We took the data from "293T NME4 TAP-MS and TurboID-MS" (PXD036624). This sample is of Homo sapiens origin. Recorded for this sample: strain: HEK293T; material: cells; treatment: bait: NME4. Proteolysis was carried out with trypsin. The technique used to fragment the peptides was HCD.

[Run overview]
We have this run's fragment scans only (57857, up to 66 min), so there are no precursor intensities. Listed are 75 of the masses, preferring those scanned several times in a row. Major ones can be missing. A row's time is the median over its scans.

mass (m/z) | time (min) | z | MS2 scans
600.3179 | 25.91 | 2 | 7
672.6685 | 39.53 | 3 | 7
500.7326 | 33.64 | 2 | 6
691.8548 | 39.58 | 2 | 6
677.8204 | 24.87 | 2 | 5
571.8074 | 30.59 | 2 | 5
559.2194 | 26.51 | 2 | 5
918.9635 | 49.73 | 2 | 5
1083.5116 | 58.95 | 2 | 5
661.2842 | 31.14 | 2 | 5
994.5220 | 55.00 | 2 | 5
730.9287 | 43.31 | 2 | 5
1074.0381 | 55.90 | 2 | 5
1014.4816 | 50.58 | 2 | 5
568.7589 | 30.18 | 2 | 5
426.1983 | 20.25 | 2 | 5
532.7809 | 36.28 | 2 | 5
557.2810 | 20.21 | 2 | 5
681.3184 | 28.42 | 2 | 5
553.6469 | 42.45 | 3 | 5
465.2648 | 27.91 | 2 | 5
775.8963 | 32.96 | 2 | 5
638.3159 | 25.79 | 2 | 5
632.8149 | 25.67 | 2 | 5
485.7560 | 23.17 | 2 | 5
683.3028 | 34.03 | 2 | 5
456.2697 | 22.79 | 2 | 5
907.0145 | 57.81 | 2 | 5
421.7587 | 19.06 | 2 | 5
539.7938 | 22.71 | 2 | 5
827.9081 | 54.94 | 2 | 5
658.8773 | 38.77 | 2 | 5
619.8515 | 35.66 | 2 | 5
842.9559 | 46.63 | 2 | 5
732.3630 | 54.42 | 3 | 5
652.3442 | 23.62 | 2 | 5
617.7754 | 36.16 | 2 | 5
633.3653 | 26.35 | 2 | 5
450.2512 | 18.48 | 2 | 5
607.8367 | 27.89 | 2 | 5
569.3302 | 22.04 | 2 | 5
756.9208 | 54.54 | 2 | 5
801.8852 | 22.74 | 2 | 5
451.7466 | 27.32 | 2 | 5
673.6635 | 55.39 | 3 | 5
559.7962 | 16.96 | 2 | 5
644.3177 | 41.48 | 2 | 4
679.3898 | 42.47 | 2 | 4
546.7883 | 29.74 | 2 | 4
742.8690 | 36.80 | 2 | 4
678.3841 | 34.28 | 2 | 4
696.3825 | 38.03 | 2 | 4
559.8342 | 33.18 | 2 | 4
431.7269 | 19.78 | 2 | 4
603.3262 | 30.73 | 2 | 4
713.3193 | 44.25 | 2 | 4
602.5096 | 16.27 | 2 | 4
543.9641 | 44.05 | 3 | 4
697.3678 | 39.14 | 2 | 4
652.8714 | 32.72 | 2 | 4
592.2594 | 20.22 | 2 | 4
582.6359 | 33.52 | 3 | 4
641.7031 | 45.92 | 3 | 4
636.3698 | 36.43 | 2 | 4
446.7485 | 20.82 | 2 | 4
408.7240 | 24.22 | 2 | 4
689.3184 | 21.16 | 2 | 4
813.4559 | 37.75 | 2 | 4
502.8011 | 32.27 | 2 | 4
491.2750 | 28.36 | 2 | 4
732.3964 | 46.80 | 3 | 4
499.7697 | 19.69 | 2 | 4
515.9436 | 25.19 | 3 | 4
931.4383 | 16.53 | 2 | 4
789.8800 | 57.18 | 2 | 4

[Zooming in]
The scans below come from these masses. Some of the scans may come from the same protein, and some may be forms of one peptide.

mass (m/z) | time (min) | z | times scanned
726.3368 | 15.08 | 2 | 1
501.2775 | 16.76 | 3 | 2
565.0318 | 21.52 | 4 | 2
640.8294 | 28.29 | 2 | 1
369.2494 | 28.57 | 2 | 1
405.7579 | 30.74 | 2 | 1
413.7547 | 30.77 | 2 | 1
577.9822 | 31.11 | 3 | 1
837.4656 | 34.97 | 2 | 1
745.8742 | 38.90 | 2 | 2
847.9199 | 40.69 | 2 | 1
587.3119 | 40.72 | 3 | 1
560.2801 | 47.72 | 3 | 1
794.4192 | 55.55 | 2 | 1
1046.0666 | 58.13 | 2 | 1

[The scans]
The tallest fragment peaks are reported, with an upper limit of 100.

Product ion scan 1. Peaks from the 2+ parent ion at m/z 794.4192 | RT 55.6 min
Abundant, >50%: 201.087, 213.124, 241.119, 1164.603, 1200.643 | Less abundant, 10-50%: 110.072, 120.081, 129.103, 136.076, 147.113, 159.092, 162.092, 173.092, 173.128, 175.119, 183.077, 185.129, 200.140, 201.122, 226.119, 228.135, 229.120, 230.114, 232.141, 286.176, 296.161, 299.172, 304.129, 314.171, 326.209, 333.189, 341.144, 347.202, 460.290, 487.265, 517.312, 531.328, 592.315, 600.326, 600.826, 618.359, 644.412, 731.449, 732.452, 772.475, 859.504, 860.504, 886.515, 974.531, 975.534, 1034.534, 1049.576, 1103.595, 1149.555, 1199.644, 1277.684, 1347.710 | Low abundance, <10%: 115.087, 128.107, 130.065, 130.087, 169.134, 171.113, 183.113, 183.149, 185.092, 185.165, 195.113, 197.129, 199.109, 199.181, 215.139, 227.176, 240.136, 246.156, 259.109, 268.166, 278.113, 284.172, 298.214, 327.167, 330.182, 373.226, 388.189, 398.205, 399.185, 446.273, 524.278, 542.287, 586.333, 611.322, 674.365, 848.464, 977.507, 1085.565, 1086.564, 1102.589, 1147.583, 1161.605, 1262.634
Fragment matches: 128.11 is a1 | 136.08 is Y immonium | 175.12 is y1 | 185.13 is a2 | 195.11 is b2-H2O | 213.12 is b2 | 298.21 is a3 | 326.21 is b3 | 487.27 is y4 | 586.33 is y5 | 848.46 is y7 | 977.51 is y8 | 1034.53 is y9 | 1149.56 is y10 | 1262.63 is y11
First choice: [+42.0106]-IGIIDGEYVVNPTR
Match confidence: 70%
Source protein: Polyribonucleotide nucleotidyltransferase 1, mitochondrial (PNPT1, Q8TCS8), if the peptide is right

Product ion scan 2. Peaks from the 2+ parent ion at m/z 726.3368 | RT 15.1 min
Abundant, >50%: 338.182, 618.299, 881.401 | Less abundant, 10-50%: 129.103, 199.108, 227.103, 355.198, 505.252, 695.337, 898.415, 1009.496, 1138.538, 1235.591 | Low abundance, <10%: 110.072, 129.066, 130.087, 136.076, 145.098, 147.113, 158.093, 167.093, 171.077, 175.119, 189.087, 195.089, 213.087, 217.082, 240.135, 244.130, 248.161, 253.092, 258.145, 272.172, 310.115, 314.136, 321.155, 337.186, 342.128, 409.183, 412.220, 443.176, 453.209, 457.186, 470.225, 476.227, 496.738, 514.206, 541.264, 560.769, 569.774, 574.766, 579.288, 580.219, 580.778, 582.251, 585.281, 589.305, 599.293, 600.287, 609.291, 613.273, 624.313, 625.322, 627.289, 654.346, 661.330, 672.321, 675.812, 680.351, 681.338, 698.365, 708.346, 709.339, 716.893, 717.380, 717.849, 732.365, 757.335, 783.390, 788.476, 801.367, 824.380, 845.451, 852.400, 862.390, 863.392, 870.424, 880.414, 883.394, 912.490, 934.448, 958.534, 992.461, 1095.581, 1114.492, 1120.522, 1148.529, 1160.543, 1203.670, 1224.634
Fragment matches: 136.08 is Y immonium | 158.09 is y1-NH3 | 175.12 is y1 | 189.09 is a2 | 199.11 is internal PE-CO | 213.09 is internal DP | 217.08 is b2 | 227.10 is internal PE | 240.14 is internal EK-H2O | 258.15 is internal EK | 314.14 is b3 | 321.16 is y2-NH3 | 337.19 is internal PEK-H2O | 338.18 is y2 | 342.13 is internal DPE | 355.20 is internal PEK | 412.22 is internal PEKG | 443.18 is b4 | 453.21 is y3 | 470.23 is internal DPEK | 496.74 is y8-NH3^2+ | 505.25 is y8^2+ | 541.26 is internal PEKGE | 560.77 is y9-H2O^2+ | 569.77 is y9^2+ | 582.25 is y4 | 609.29 is y10-H2O^2+ | 618.30 is y10^2+ | 654.35 is internal PEKGEI | 675.81 is y11^2+ | 695.34 is y5 | 757.34 is b7 | 824.38 is y6 | 863.39 is y7-H2O | 870.42 is b8 | 881.40 is y7 | 992.46 is y8-NH3 | 1009.50 is y8 | 1114.49 is b10 | 1120.52 is y9-H2O | 1138.54 is y9 | 1235.59 is y10
First choice: TDPEKGEIEDYR
Match confidence: 99%
Source protein: Polyribonucleotide nucleotidyltransferase 1, mitochondrial (PNPT1, Q8TCS8)

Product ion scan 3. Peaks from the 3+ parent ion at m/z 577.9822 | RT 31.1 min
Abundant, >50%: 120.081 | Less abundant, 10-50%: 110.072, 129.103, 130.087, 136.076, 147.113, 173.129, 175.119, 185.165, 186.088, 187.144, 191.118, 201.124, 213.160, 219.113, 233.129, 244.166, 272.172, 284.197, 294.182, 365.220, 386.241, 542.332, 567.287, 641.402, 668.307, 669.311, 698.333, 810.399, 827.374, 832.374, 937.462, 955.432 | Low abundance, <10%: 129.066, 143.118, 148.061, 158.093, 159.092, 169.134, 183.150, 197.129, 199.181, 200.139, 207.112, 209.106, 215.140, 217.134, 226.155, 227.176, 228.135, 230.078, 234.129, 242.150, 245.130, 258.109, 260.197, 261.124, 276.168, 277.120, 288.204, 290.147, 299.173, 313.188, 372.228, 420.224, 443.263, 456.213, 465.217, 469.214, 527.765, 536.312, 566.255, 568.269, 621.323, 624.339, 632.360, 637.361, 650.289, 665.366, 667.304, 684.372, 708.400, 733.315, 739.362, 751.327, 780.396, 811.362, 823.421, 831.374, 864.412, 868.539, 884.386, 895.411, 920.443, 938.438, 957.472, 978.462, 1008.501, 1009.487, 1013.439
Fragment matches: 129.10 is y1-H2O | 130.09 is y1-NH3 | 147.11 is y1 | 186.09 is b3-H2O^2+ | 226.16 is y2-H2O | 244.17 is y2 | 372.23 is y4 | 443.26 is y5 | 542.33 is y6 | 641.40 is y7 | 650.29 is b6 | 733.32 is b7-H2O | 751.33 is b7 | 864.41 is b8 | 868.54 is y9 | 978.46 is b9
First choice: KEMSSSTLNLVVAGAPK
Match confidence: 99%
Source protein: Polyribonucleotide nucleotidyltransferase 1, mitochondrial (PNPT1, Q8TCS8)
Likely interfering peptide: SLQEMFSGTR (2+), giving 175.12 is y1 | 201.12 is b2 | 276.17 is y2 | 420.22 is y4 | 698.33 is y6 | 827.37 is y7 | 955.43 is y8

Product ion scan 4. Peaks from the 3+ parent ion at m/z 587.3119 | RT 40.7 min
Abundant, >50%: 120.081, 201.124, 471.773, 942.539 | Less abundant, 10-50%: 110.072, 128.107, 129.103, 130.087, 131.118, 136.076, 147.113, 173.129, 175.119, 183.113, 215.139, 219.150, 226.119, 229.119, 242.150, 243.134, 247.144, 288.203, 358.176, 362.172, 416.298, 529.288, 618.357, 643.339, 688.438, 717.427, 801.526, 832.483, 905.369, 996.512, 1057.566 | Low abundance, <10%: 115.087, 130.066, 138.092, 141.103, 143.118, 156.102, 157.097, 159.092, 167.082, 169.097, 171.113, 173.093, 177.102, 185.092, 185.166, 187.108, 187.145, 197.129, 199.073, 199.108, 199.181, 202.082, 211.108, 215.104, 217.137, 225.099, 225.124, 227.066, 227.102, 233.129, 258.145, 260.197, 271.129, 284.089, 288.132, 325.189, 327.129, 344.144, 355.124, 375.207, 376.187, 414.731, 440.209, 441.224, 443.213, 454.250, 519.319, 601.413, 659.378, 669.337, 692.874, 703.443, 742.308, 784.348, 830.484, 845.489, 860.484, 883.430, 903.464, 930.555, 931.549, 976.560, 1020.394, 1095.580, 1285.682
Fragment matches: 120.08 is F immonium | 169.10 is internal VS-H2O | 175.12 is y1 | 187.11 is internal VS | 201.12 is a2 | 211.11 is b2-H2O | 215.10 is internal VD | 219.15 is internal VF-CO | 226.12 is internal PQ | 229.12 is b2 | 247.14 is internal VF | 288.20 is y2 | 325.19 is internal PQV | 344.14 is internal DID | 358.18 is b3-H2O | 362.17 is internal FVD | 376.19 is b3 | 414.73 is y7-NH3^2+ | 416.30 is y3 | 443.21 is internal VDID | 471.77 is y8^2+ | 529.29 is y9^2+ | 618.36 is y5 | 643.34 is y11^2+ | 692.87 is y12^2+ | 717.43 is y6 | 845.49 is y7 | 942.54 is y8 | 1057.57 is y9 | 1285.68 is y11
First choice: EVFVDIDPQVSDKLR
Match confidence: 99%
Source protein: Protein arginine methyltransferase NDUFAF7, mitochondrial (NDUFAF7, Q7L592)

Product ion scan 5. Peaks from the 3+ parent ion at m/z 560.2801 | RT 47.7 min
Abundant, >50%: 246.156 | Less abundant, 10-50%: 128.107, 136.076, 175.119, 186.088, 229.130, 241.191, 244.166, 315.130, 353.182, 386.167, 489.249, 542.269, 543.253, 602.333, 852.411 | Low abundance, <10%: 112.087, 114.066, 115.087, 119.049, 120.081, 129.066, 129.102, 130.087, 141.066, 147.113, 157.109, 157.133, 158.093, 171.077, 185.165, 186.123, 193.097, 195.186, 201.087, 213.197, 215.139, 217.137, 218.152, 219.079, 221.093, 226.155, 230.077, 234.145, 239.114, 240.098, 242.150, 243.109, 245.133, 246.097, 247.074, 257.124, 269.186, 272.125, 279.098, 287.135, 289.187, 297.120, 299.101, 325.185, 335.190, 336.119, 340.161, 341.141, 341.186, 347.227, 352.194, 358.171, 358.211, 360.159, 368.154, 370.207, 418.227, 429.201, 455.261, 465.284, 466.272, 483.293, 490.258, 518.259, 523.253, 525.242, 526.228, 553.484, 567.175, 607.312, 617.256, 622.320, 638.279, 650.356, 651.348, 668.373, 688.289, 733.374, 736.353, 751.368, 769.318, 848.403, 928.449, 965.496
Fragment matches: 129.10 is y1-H2O | 130.09 is y1-NH3 | 136.08 is Y immonium | 147.11 is y1 | 226.16 is y2-H2O | 229.13 is a2 | 239.11 is b2-H2O | 240.10 is b2-NH3 | 244.17 is y2 | 257.12 is b2 | 336.12 is internal GYD | 341.19 is y3-NH3 | 352.19 is b3-H2O | 353.18 is b3-NH3 | 358.21 is y3 | 360.16 is internal DML | 370.21 is b3 | 465.28 is b4-H2O | 483.29 is b4 | 489.25 is y4 | 526.23 is y9-NH3^2+ | 602.33 is y5 | 650.36 is b6-H2O | 651.35 is b6-NH3 | 668.37 is b6 | 733.37 is y6 | 848.40 is y7 | 928.45 is b8-H2O
First choice: QQLLQGYDMLMNPK
Match confidence: 99%
Source protein: Protein arginine methyltransferase NDUFAF7, mitochondrial (NDUFAF7, Q7L592)

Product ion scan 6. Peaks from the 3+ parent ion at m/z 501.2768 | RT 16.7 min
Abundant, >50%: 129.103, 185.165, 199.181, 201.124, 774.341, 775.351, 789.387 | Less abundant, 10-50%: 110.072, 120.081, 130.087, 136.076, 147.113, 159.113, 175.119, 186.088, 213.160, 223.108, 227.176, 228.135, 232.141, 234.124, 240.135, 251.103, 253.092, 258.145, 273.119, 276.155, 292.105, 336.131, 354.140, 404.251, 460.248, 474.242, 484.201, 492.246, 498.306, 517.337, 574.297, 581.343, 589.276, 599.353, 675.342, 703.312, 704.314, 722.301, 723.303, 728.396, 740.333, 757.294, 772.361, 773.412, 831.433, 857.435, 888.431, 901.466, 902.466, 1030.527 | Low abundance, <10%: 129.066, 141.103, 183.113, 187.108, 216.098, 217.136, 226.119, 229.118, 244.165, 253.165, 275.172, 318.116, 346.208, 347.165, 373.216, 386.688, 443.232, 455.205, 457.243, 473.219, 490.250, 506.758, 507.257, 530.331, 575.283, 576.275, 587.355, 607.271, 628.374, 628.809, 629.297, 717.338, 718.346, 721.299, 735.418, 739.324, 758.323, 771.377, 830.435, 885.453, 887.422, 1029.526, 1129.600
Fragment matches: 129.10 is y1-H2O | 130.09 is y1-NH3 | 147.11 is y1 | 253.17 is b2-NH3 | 258.15 is y2-H2O | 276.16 is y2 | 404.25 is y3 | 498.31 is b4 | 517.34 is y4 | 581.34 is b5-H2O | 599.35 is b5 | 628.37 is y5-NH3 | 728.40 is b6 | 857.44 is b7
First choice: IRLDTEEQLKEK
Match confidence: 90%
Source protein: Polyribonucleotide nucleotidyltransferase 1, mitochondrial (PNPT1, Q8TCS8)

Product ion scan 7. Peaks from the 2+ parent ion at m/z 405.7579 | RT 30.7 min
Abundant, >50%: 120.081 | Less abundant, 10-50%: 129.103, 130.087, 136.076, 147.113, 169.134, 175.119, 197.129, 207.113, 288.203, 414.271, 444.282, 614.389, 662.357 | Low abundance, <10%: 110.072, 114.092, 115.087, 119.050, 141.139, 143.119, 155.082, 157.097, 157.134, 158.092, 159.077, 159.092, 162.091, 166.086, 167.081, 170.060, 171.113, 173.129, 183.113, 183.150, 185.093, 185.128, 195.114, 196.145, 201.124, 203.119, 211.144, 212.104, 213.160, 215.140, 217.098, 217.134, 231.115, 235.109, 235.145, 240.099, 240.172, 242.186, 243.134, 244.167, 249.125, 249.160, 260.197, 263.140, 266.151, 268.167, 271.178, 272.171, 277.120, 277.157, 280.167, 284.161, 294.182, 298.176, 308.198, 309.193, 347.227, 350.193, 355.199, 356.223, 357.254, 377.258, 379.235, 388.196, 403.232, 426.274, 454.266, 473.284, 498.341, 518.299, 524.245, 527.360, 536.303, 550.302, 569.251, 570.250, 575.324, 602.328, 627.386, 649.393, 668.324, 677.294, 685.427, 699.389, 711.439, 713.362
Fragment matches: 129.10 is y1-H2O | 130.09 is y1-NH3 | 147.11 is y1 | 169.13 is a2 | 197.13 is b2 | 242.19 is y2-H2O | 260.20 is y2 | 266.15 is b3-H2O | 284.16 is b3 | 357.25 is y3 | 379.24 is b4-H2O | 414.27 is y4 | 426.27 is a5 | 454.27 is b5 | 527.36 is y5 | 614.39 is y6 | 685.43 is y7
First choice: [+26.0157]-VASLGPIK
Match confidence: 85%
Source protein: Protein arginine methyltransferase NDUFAF7, mitochondrial (NDUFAF7, Q7L592)

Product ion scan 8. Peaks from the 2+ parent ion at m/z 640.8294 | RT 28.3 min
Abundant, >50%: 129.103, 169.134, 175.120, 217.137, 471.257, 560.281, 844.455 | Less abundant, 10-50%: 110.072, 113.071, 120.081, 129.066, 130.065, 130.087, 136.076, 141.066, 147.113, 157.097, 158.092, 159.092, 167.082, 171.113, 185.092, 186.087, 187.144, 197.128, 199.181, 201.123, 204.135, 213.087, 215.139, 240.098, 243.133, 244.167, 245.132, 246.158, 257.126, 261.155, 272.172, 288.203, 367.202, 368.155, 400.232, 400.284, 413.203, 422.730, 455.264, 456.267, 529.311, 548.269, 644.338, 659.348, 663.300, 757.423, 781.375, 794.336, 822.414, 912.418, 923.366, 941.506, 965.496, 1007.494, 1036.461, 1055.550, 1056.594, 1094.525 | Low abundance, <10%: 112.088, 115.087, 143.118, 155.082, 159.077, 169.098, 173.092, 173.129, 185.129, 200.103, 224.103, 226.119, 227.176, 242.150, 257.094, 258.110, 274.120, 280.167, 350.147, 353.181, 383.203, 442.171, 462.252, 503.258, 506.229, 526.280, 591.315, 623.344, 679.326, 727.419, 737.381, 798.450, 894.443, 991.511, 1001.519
Fragment matches: 112.09 is R-NH3 immonium | 158.09 is y1-NH3 | 175.12 is y1 | 272.17 is y2 | 413.20 is internal DLPS | 422.73 is y7^2+ | 462.25 is y8-H2O^2+ | 471.26 is y8^2+ | 506.23 is b5-H2O | 529.31 is y4 | 644.34 is y5 | 757.42 is y6 | 844.46 is y7 | 941.51 is y8
First choice: [-17.0265]-QDLPSLDEKPR
Match confidence: 90%
Source protein: Heat shock protein 105 kDa (HSPH1, Q92598)

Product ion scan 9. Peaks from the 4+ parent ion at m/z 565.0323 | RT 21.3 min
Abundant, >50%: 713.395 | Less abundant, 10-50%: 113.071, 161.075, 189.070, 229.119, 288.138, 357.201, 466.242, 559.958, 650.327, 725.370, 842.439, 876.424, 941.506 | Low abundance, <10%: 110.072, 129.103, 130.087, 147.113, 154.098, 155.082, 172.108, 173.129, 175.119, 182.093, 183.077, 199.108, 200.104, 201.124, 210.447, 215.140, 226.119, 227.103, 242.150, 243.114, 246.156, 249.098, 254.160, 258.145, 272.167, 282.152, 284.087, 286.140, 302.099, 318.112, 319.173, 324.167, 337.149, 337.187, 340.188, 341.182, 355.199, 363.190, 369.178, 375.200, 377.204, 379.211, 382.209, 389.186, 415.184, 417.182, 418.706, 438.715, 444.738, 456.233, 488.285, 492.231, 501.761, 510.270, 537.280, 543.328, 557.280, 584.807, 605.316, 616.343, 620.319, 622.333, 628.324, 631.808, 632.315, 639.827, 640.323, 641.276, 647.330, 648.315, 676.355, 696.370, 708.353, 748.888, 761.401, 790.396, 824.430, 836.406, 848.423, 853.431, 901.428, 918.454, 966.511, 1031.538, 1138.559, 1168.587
Fragment matches: none made
First choice: none found

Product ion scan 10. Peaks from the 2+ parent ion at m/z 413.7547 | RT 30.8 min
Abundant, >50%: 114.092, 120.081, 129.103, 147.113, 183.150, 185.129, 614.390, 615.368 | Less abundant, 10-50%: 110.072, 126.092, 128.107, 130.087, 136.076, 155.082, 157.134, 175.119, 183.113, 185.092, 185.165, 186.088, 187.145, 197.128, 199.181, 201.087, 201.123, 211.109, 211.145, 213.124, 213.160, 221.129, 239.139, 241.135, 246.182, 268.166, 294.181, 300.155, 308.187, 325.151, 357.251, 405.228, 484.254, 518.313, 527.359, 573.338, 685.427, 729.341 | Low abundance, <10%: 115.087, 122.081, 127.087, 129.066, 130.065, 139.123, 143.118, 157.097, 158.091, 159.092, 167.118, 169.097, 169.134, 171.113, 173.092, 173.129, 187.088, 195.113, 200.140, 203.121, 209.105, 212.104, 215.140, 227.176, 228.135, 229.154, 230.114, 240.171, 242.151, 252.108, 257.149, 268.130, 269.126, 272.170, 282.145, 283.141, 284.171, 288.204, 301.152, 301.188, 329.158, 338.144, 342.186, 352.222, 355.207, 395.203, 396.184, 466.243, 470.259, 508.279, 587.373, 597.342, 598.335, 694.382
Compared with scan 7, the neutral mass is about 15.99 Da heavier. Shared peaks include scan 7's y1, y3, y5, y6 and y7. Moved by the same mass: scan 7's b2 to 213.12, b3 to 300.16, b5 to 470.26.
Fragment matches: 114.09 is a1 | 129.10 is y1-H2O | 130.09 is y1-NH3 | 147.11 is y1 | 185.13 is a2 | 195.11 is b2-H2O | 213.12 is b2 | 268.17 is internal LGP | 282.15 is b3-H2O | 300.16 is b3 | 357.25 is y3 | 470.26 is b5 | 527.36 is y5 | 614.39 is y6 | 685.43 is y7
First choice: [+42.0106]-VASLGPIK
Match confidence: 85%
Source protein: Protein arginine methyltransferase NDUFAF7, mitochondrial (NDUFAF7, Q7L592)

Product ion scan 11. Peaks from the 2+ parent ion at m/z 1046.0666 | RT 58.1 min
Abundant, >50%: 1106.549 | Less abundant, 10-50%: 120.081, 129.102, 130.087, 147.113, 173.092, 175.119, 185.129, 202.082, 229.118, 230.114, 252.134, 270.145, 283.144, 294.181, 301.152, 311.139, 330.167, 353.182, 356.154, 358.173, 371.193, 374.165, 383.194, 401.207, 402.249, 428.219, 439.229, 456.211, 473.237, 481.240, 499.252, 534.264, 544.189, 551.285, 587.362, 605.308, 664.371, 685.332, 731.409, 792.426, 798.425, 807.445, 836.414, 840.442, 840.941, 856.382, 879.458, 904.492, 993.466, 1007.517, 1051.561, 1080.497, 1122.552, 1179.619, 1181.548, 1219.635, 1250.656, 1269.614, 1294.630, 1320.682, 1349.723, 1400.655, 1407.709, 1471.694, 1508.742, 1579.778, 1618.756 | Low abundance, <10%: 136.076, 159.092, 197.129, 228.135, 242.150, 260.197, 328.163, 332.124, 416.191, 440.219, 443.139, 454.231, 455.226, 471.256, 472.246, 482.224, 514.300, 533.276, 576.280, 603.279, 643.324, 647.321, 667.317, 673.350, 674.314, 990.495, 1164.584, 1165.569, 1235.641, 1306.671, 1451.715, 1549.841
Fragment matches: 120.08 is F immonium | 136.08 is Y immonium | 175.12 is y1 | 230.11 is b2 | 358.17 is b3 | 439.23 is y3 | 454.23 is b4-NH3 | 471.26 is b4 | 807.45 is y7 | 904.49 is y8 | 1051.56 is y9 | 1179.62 is y11 | 1250.66 is y12 | 1349.72 is y13 | 1549.84 is y15
First choice: TQQLASIVAGAFPPSAIYTR
Match confidence: 99%
Source protein: 12S rRNA N(4)-cytidine methyltransferase METTL15 (METTL15, A6NJ78)
Likely interfering peptide: ALSEIAGMTLPYDTLDQVR (2+), giving 185.13 is b2 | 401.21 is b4 | 402.25 is y3 | 731.41 is y6 | 1106.55 is y9 | 1219.64 is y10 | 1320.68 is y11 | 1451.72 is y12 | 1508.74 is y13 | 1579.78 is y14

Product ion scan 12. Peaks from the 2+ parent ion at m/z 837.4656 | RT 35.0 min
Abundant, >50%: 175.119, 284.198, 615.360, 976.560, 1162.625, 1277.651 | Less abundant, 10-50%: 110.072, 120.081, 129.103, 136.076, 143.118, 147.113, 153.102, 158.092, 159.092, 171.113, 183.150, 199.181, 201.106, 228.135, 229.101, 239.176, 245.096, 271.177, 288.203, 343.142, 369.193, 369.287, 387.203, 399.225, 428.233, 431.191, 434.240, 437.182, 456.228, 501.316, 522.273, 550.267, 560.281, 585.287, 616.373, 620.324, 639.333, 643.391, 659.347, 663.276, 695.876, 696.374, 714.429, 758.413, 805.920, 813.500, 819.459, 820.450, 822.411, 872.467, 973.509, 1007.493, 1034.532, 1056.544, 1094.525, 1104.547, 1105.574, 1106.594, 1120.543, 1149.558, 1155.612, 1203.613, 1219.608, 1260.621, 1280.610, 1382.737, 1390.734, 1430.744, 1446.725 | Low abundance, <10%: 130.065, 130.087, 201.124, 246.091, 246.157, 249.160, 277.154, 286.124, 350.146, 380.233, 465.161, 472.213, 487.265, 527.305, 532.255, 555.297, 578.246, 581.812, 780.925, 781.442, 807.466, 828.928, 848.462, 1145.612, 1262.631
Fragment matches: 129.10 is y1-H2O | 130.09 is y1-NH3 | 136.08 is Y immonium | 143.12 is a2 | 147.11 is y1 | 153.10 is b2-H2O | 171.11 is b2 | 284.20 is b3 | 399.23 is internal GIID | 465.16 is internal DGEY | 501.32 is y4 | 581.81 is y10^2+ | 615.36 is y5 | 639.33 is y11^2+ | 695.88 is y12^2+ | 696.37 is y12^2+ iso1 | 714.43 is y6 | 780.93 is y14^2+ | 813.50 is y7 | 976.56 is y8 | 1155.61 is b11-H2O | 1162.63 is y10 | 1260.62 is y11-NH3 | 1277.65 is y11 | 1390.73 is y12
First choice: IGIIDGEYVVNPTRK
Match confidence: 99%
Source protein: Polyribonucleotide nucleotidyltransferase 1, mitochondrial (PNPT1, Q8TCS8)

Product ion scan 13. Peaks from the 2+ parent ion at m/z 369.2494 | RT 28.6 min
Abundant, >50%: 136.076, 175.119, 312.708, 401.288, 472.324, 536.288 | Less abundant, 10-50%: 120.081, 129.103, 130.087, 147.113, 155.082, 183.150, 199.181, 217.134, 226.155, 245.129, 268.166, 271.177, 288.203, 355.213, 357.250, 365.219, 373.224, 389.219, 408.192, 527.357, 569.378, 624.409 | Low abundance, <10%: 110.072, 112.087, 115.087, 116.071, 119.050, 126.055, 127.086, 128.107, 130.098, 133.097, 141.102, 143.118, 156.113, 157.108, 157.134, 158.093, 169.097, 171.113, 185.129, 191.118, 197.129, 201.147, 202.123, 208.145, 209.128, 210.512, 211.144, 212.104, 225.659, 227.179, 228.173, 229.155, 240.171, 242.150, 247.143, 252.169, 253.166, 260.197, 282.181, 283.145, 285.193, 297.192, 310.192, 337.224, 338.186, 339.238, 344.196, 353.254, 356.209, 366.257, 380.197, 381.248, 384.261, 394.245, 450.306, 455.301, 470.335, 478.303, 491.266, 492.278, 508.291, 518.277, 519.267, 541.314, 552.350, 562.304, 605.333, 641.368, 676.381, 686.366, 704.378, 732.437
Fragment matches: 129.10 is y1-H2O | 130.09 is y1-NH3 | 147.11 is y1 | 183.15 is a2 | 211.14 is b2 | 240.17 is a3 | 260.20 is y2 | 268.17 is b3 | 312.71 is y6^2+ | 339.24 is y3-H2O | 353.25 is a4 | 357.25 is y3 | 381.25 is b4 | 450.31 is a5 | 470.34 is y4 | 478.30 is b5 | 527.36 is y5 | 624.41 is y6
First choice: LPGIPIK
Match confidence: 99%
Source protein: Polyribonucleotide nucleotidyltransferase 1, mitochondrial (PNPT1, Q8TCS8)
Likely interfering peptide: KPFYPALIR (3+), giving 175.12 is y1 | 226.16 is b2 | 288.20 is y2 | 373.22 is b3 | 401.29 is y3 | 472.32 is y4 | 536.29 is b4 | 569.38 is y5 | 704.38 is b6 | 732.44 is y6

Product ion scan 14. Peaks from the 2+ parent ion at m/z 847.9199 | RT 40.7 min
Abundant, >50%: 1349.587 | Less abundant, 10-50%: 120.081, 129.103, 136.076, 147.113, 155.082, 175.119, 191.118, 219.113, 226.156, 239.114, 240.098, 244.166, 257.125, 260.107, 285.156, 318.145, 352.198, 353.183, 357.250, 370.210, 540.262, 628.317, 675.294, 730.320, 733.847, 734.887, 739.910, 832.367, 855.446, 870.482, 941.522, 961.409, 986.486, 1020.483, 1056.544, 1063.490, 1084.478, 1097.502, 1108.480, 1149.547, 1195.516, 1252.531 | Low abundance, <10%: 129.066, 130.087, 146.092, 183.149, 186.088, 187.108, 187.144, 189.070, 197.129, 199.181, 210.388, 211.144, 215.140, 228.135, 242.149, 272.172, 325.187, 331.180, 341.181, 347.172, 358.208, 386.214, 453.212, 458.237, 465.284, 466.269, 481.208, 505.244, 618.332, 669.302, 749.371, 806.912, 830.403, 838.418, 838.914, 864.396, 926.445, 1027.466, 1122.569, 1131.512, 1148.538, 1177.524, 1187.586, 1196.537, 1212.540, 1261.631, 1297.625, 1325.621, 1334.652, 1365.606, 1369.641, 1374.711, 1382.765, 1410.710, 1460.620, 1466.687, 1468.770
Compared with scan 5, the neutral mass is about 16.01 Da heavier. Recurring here: that scan's b2, b3, y1, y2 and y3. Moved by the same mass: that scan's y4 to 505.24, y5 to 618.33, y6 to 749.37, y7 to 864.40.
Fragment matches: 129.10 is y1-H2O | 130.09 is y1-NH3 | 136.08 is Y immonium | 147.11 is y1 | 226.16 is y2-H2O | 239.11 is b2-H2O | 240.10 is b2-NH3 | 244.17 is y2 | 257.13 is b2 | 341.18 is y3-NH3 | 352.20 is b3-H2O | 353.18 is b3-NH3 | 358.21 is y3 | 370.21 is b3 | 465.28 is b4-H2O | 466.27 is b4-NH3 | 505.24 is y4 | 618.33 is y5 | 749.37 is y6 | 838.91 is precursor-H2O^2+ | 864.40 is y7 | 1020.48 is y9-CH4SO | 1027.47 is y8 | 1084.48 is y9 | 1148.54 is y10-CH4SO | 1195.52 is y10-NH3 | 1212.54 is y10 | 1261.63 is y11-CH4SO | 1325.62 is y11 | 1374.71 is y12-CH4SO
First choice: QQLLQGYDMLM[+15.9949]NPK
Match confidence: 98%
Source protein: Protein arginine methyltransferase NDUFAF7, mitochondrial (NDUFAF7, Q7L592)
Likely interfering peptide: NAVITVPAYFNDSQR (2+), giving 175.12 is y1 | 186.09 is b2 | 285.16 is b3 | 1097.50 is y9 | 1297.63 is y11 | 1410.71 is y12

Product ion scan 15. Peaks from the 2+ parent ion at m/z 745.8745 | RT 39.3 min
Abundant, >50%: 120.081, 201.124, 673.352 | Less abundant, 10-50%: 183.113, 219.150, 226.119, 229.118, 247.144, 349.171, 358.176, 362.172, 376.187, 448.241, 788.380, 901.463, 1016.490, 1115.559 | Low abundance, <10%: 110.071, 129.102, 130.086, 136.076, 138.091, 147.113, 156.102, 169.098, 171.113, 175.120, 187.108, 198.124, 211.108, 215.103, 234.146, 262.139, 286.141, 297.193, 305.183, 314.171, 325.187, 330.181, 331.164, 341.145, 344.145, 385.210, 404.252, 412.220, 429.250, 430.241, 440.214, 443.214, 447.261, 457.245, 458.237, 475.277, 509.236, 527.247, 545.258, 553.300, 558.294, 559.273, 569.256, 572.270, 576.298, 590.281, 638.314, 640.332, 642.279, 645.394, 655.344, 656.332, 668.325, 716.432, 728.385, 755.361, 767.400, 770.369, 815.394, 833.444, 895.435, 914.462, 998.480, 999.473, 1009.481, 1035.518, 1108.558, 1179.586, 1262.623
Compared with scan 4, this peptide measures about 269.18 Da lighter. The peaks in common include that scan's b2 and b3. Shifted by that mass: that scan's y3 to 147.11 (y1 here), y5 to 349.17 (y3 here), y6 to 448.24 (y4 here), y7 to 576.30 (y5 here), y8 to 673.35 (y6 here).
Fragment matches: 120.08 is F immonium | 129.10 is y1-H2O | 130.09 is y1-NH3 | 147.11 is y1 | 169.10 is internal VS-H2O | 187.11 is internal VS | 198.12 is internal PQ-CO | 201.12 is a2 | 211.11 is b2-H2O | 215.10 is internal VD | 219.15 is internal VF-CO | 226.12 is internal PQ | 229.12 is b2 | 247.14 is internal VF | 262.14 is y2 | 325.19 is internal PQV | 331.16 is y3-H2O | 341.15 is internal DPQ | 344.15 is internal DID | 349.17 is y3 | 358.18 is b3-H2O | 362.17 is internal FVD | 376.19 is b3 | 412.22 is internal PQVS | 440.21 is internal DPQV | 443.21 is internal VDID | 448.24 is y4 | 457.25 is b4-H2O | 527.25 is internal PQVSD | 559.27 is y5-NH3 | 572.27 is b5-H2O | 576.30 is y5 | 590.28 is b5 | 655.34 is y6-H2O | 673.35 is y6 | 770.37 is y7-H2O | 788.38 is y7 | 901.46 is y8 | 998.48 is y9-H2O | 999.47 is y9-NH3 | 1016.49 is y9 | 1115.56 is y10 | 1262.62 is y11
First choice: EVFVDIDPQVSDK
Match confidence: 99%
Source protein: Protein arginine methyltransferase NDUFAF7, mitochondrial (NDUFAF7, Q7L592)

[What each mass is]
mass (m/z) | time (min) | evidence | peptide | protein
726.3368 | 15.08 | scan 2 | TDPEKGEIEDYR | PNPT1
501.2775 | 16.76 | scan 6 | IRLDTEEQLKEK | PNPT1
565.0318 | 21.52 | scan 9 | unknown | -
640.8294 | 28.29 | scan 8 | [-17.0265]-QDLPSLDEKPR | HSPH1
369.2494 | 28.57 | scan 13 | LPGIPIK | PNPT1
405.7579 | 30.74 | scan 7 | [+26.0157]-VASLGPIK | NDUFAF7
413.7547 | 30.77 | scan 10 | [+42.0106]-VASLGPIK | NDUFAF7
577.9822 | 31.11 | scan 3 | KEMSSSTLNLVVAGAPK | PNPT1
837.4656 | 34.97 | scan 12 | IGIIDGEYVVNPTRK | PNPT1
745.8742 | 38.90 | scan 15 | EVFVDIDPQVSDK | NDUFAF7
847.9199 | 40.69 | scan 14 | QQLLQGYDMLM[+15.9949]NPK | NDUFAF7
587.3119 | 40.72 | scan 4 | EVFVDIDPQVSDKLR | NDUFAF7
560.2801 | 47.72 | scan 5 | QQLLQGYDMLMNPK | NDUFAF7
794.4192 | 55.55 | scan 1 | [+42.0106]-IGIIDGEYVVNPTR (uncertain) | PNPT1, if the peptide is right
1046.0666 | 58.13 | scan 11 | TQQLASIVAGAFPPSAIYTR | METTL15

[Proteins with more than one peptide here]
- Scans 2, 3, 6, 12 and 13: 5 peptides of Polyribonucleotide nucleotidyltransferase 1, mitochondrial (PNPT1, Q8TCS8). These scans cover residues 193-223, 316-327, 517-528 and 563-569 of its 783 residues. Scan 1 may belong here too.
- Scans 4, 5, 7, 10, 14 and 15: 4 peptides of Protein arginine methyltransferase NDUFAF7, mitochondrial (NDUFAF7, Q7L592). These scans cover residues 235-249, 348-355 and 383-396 of its 441 residues.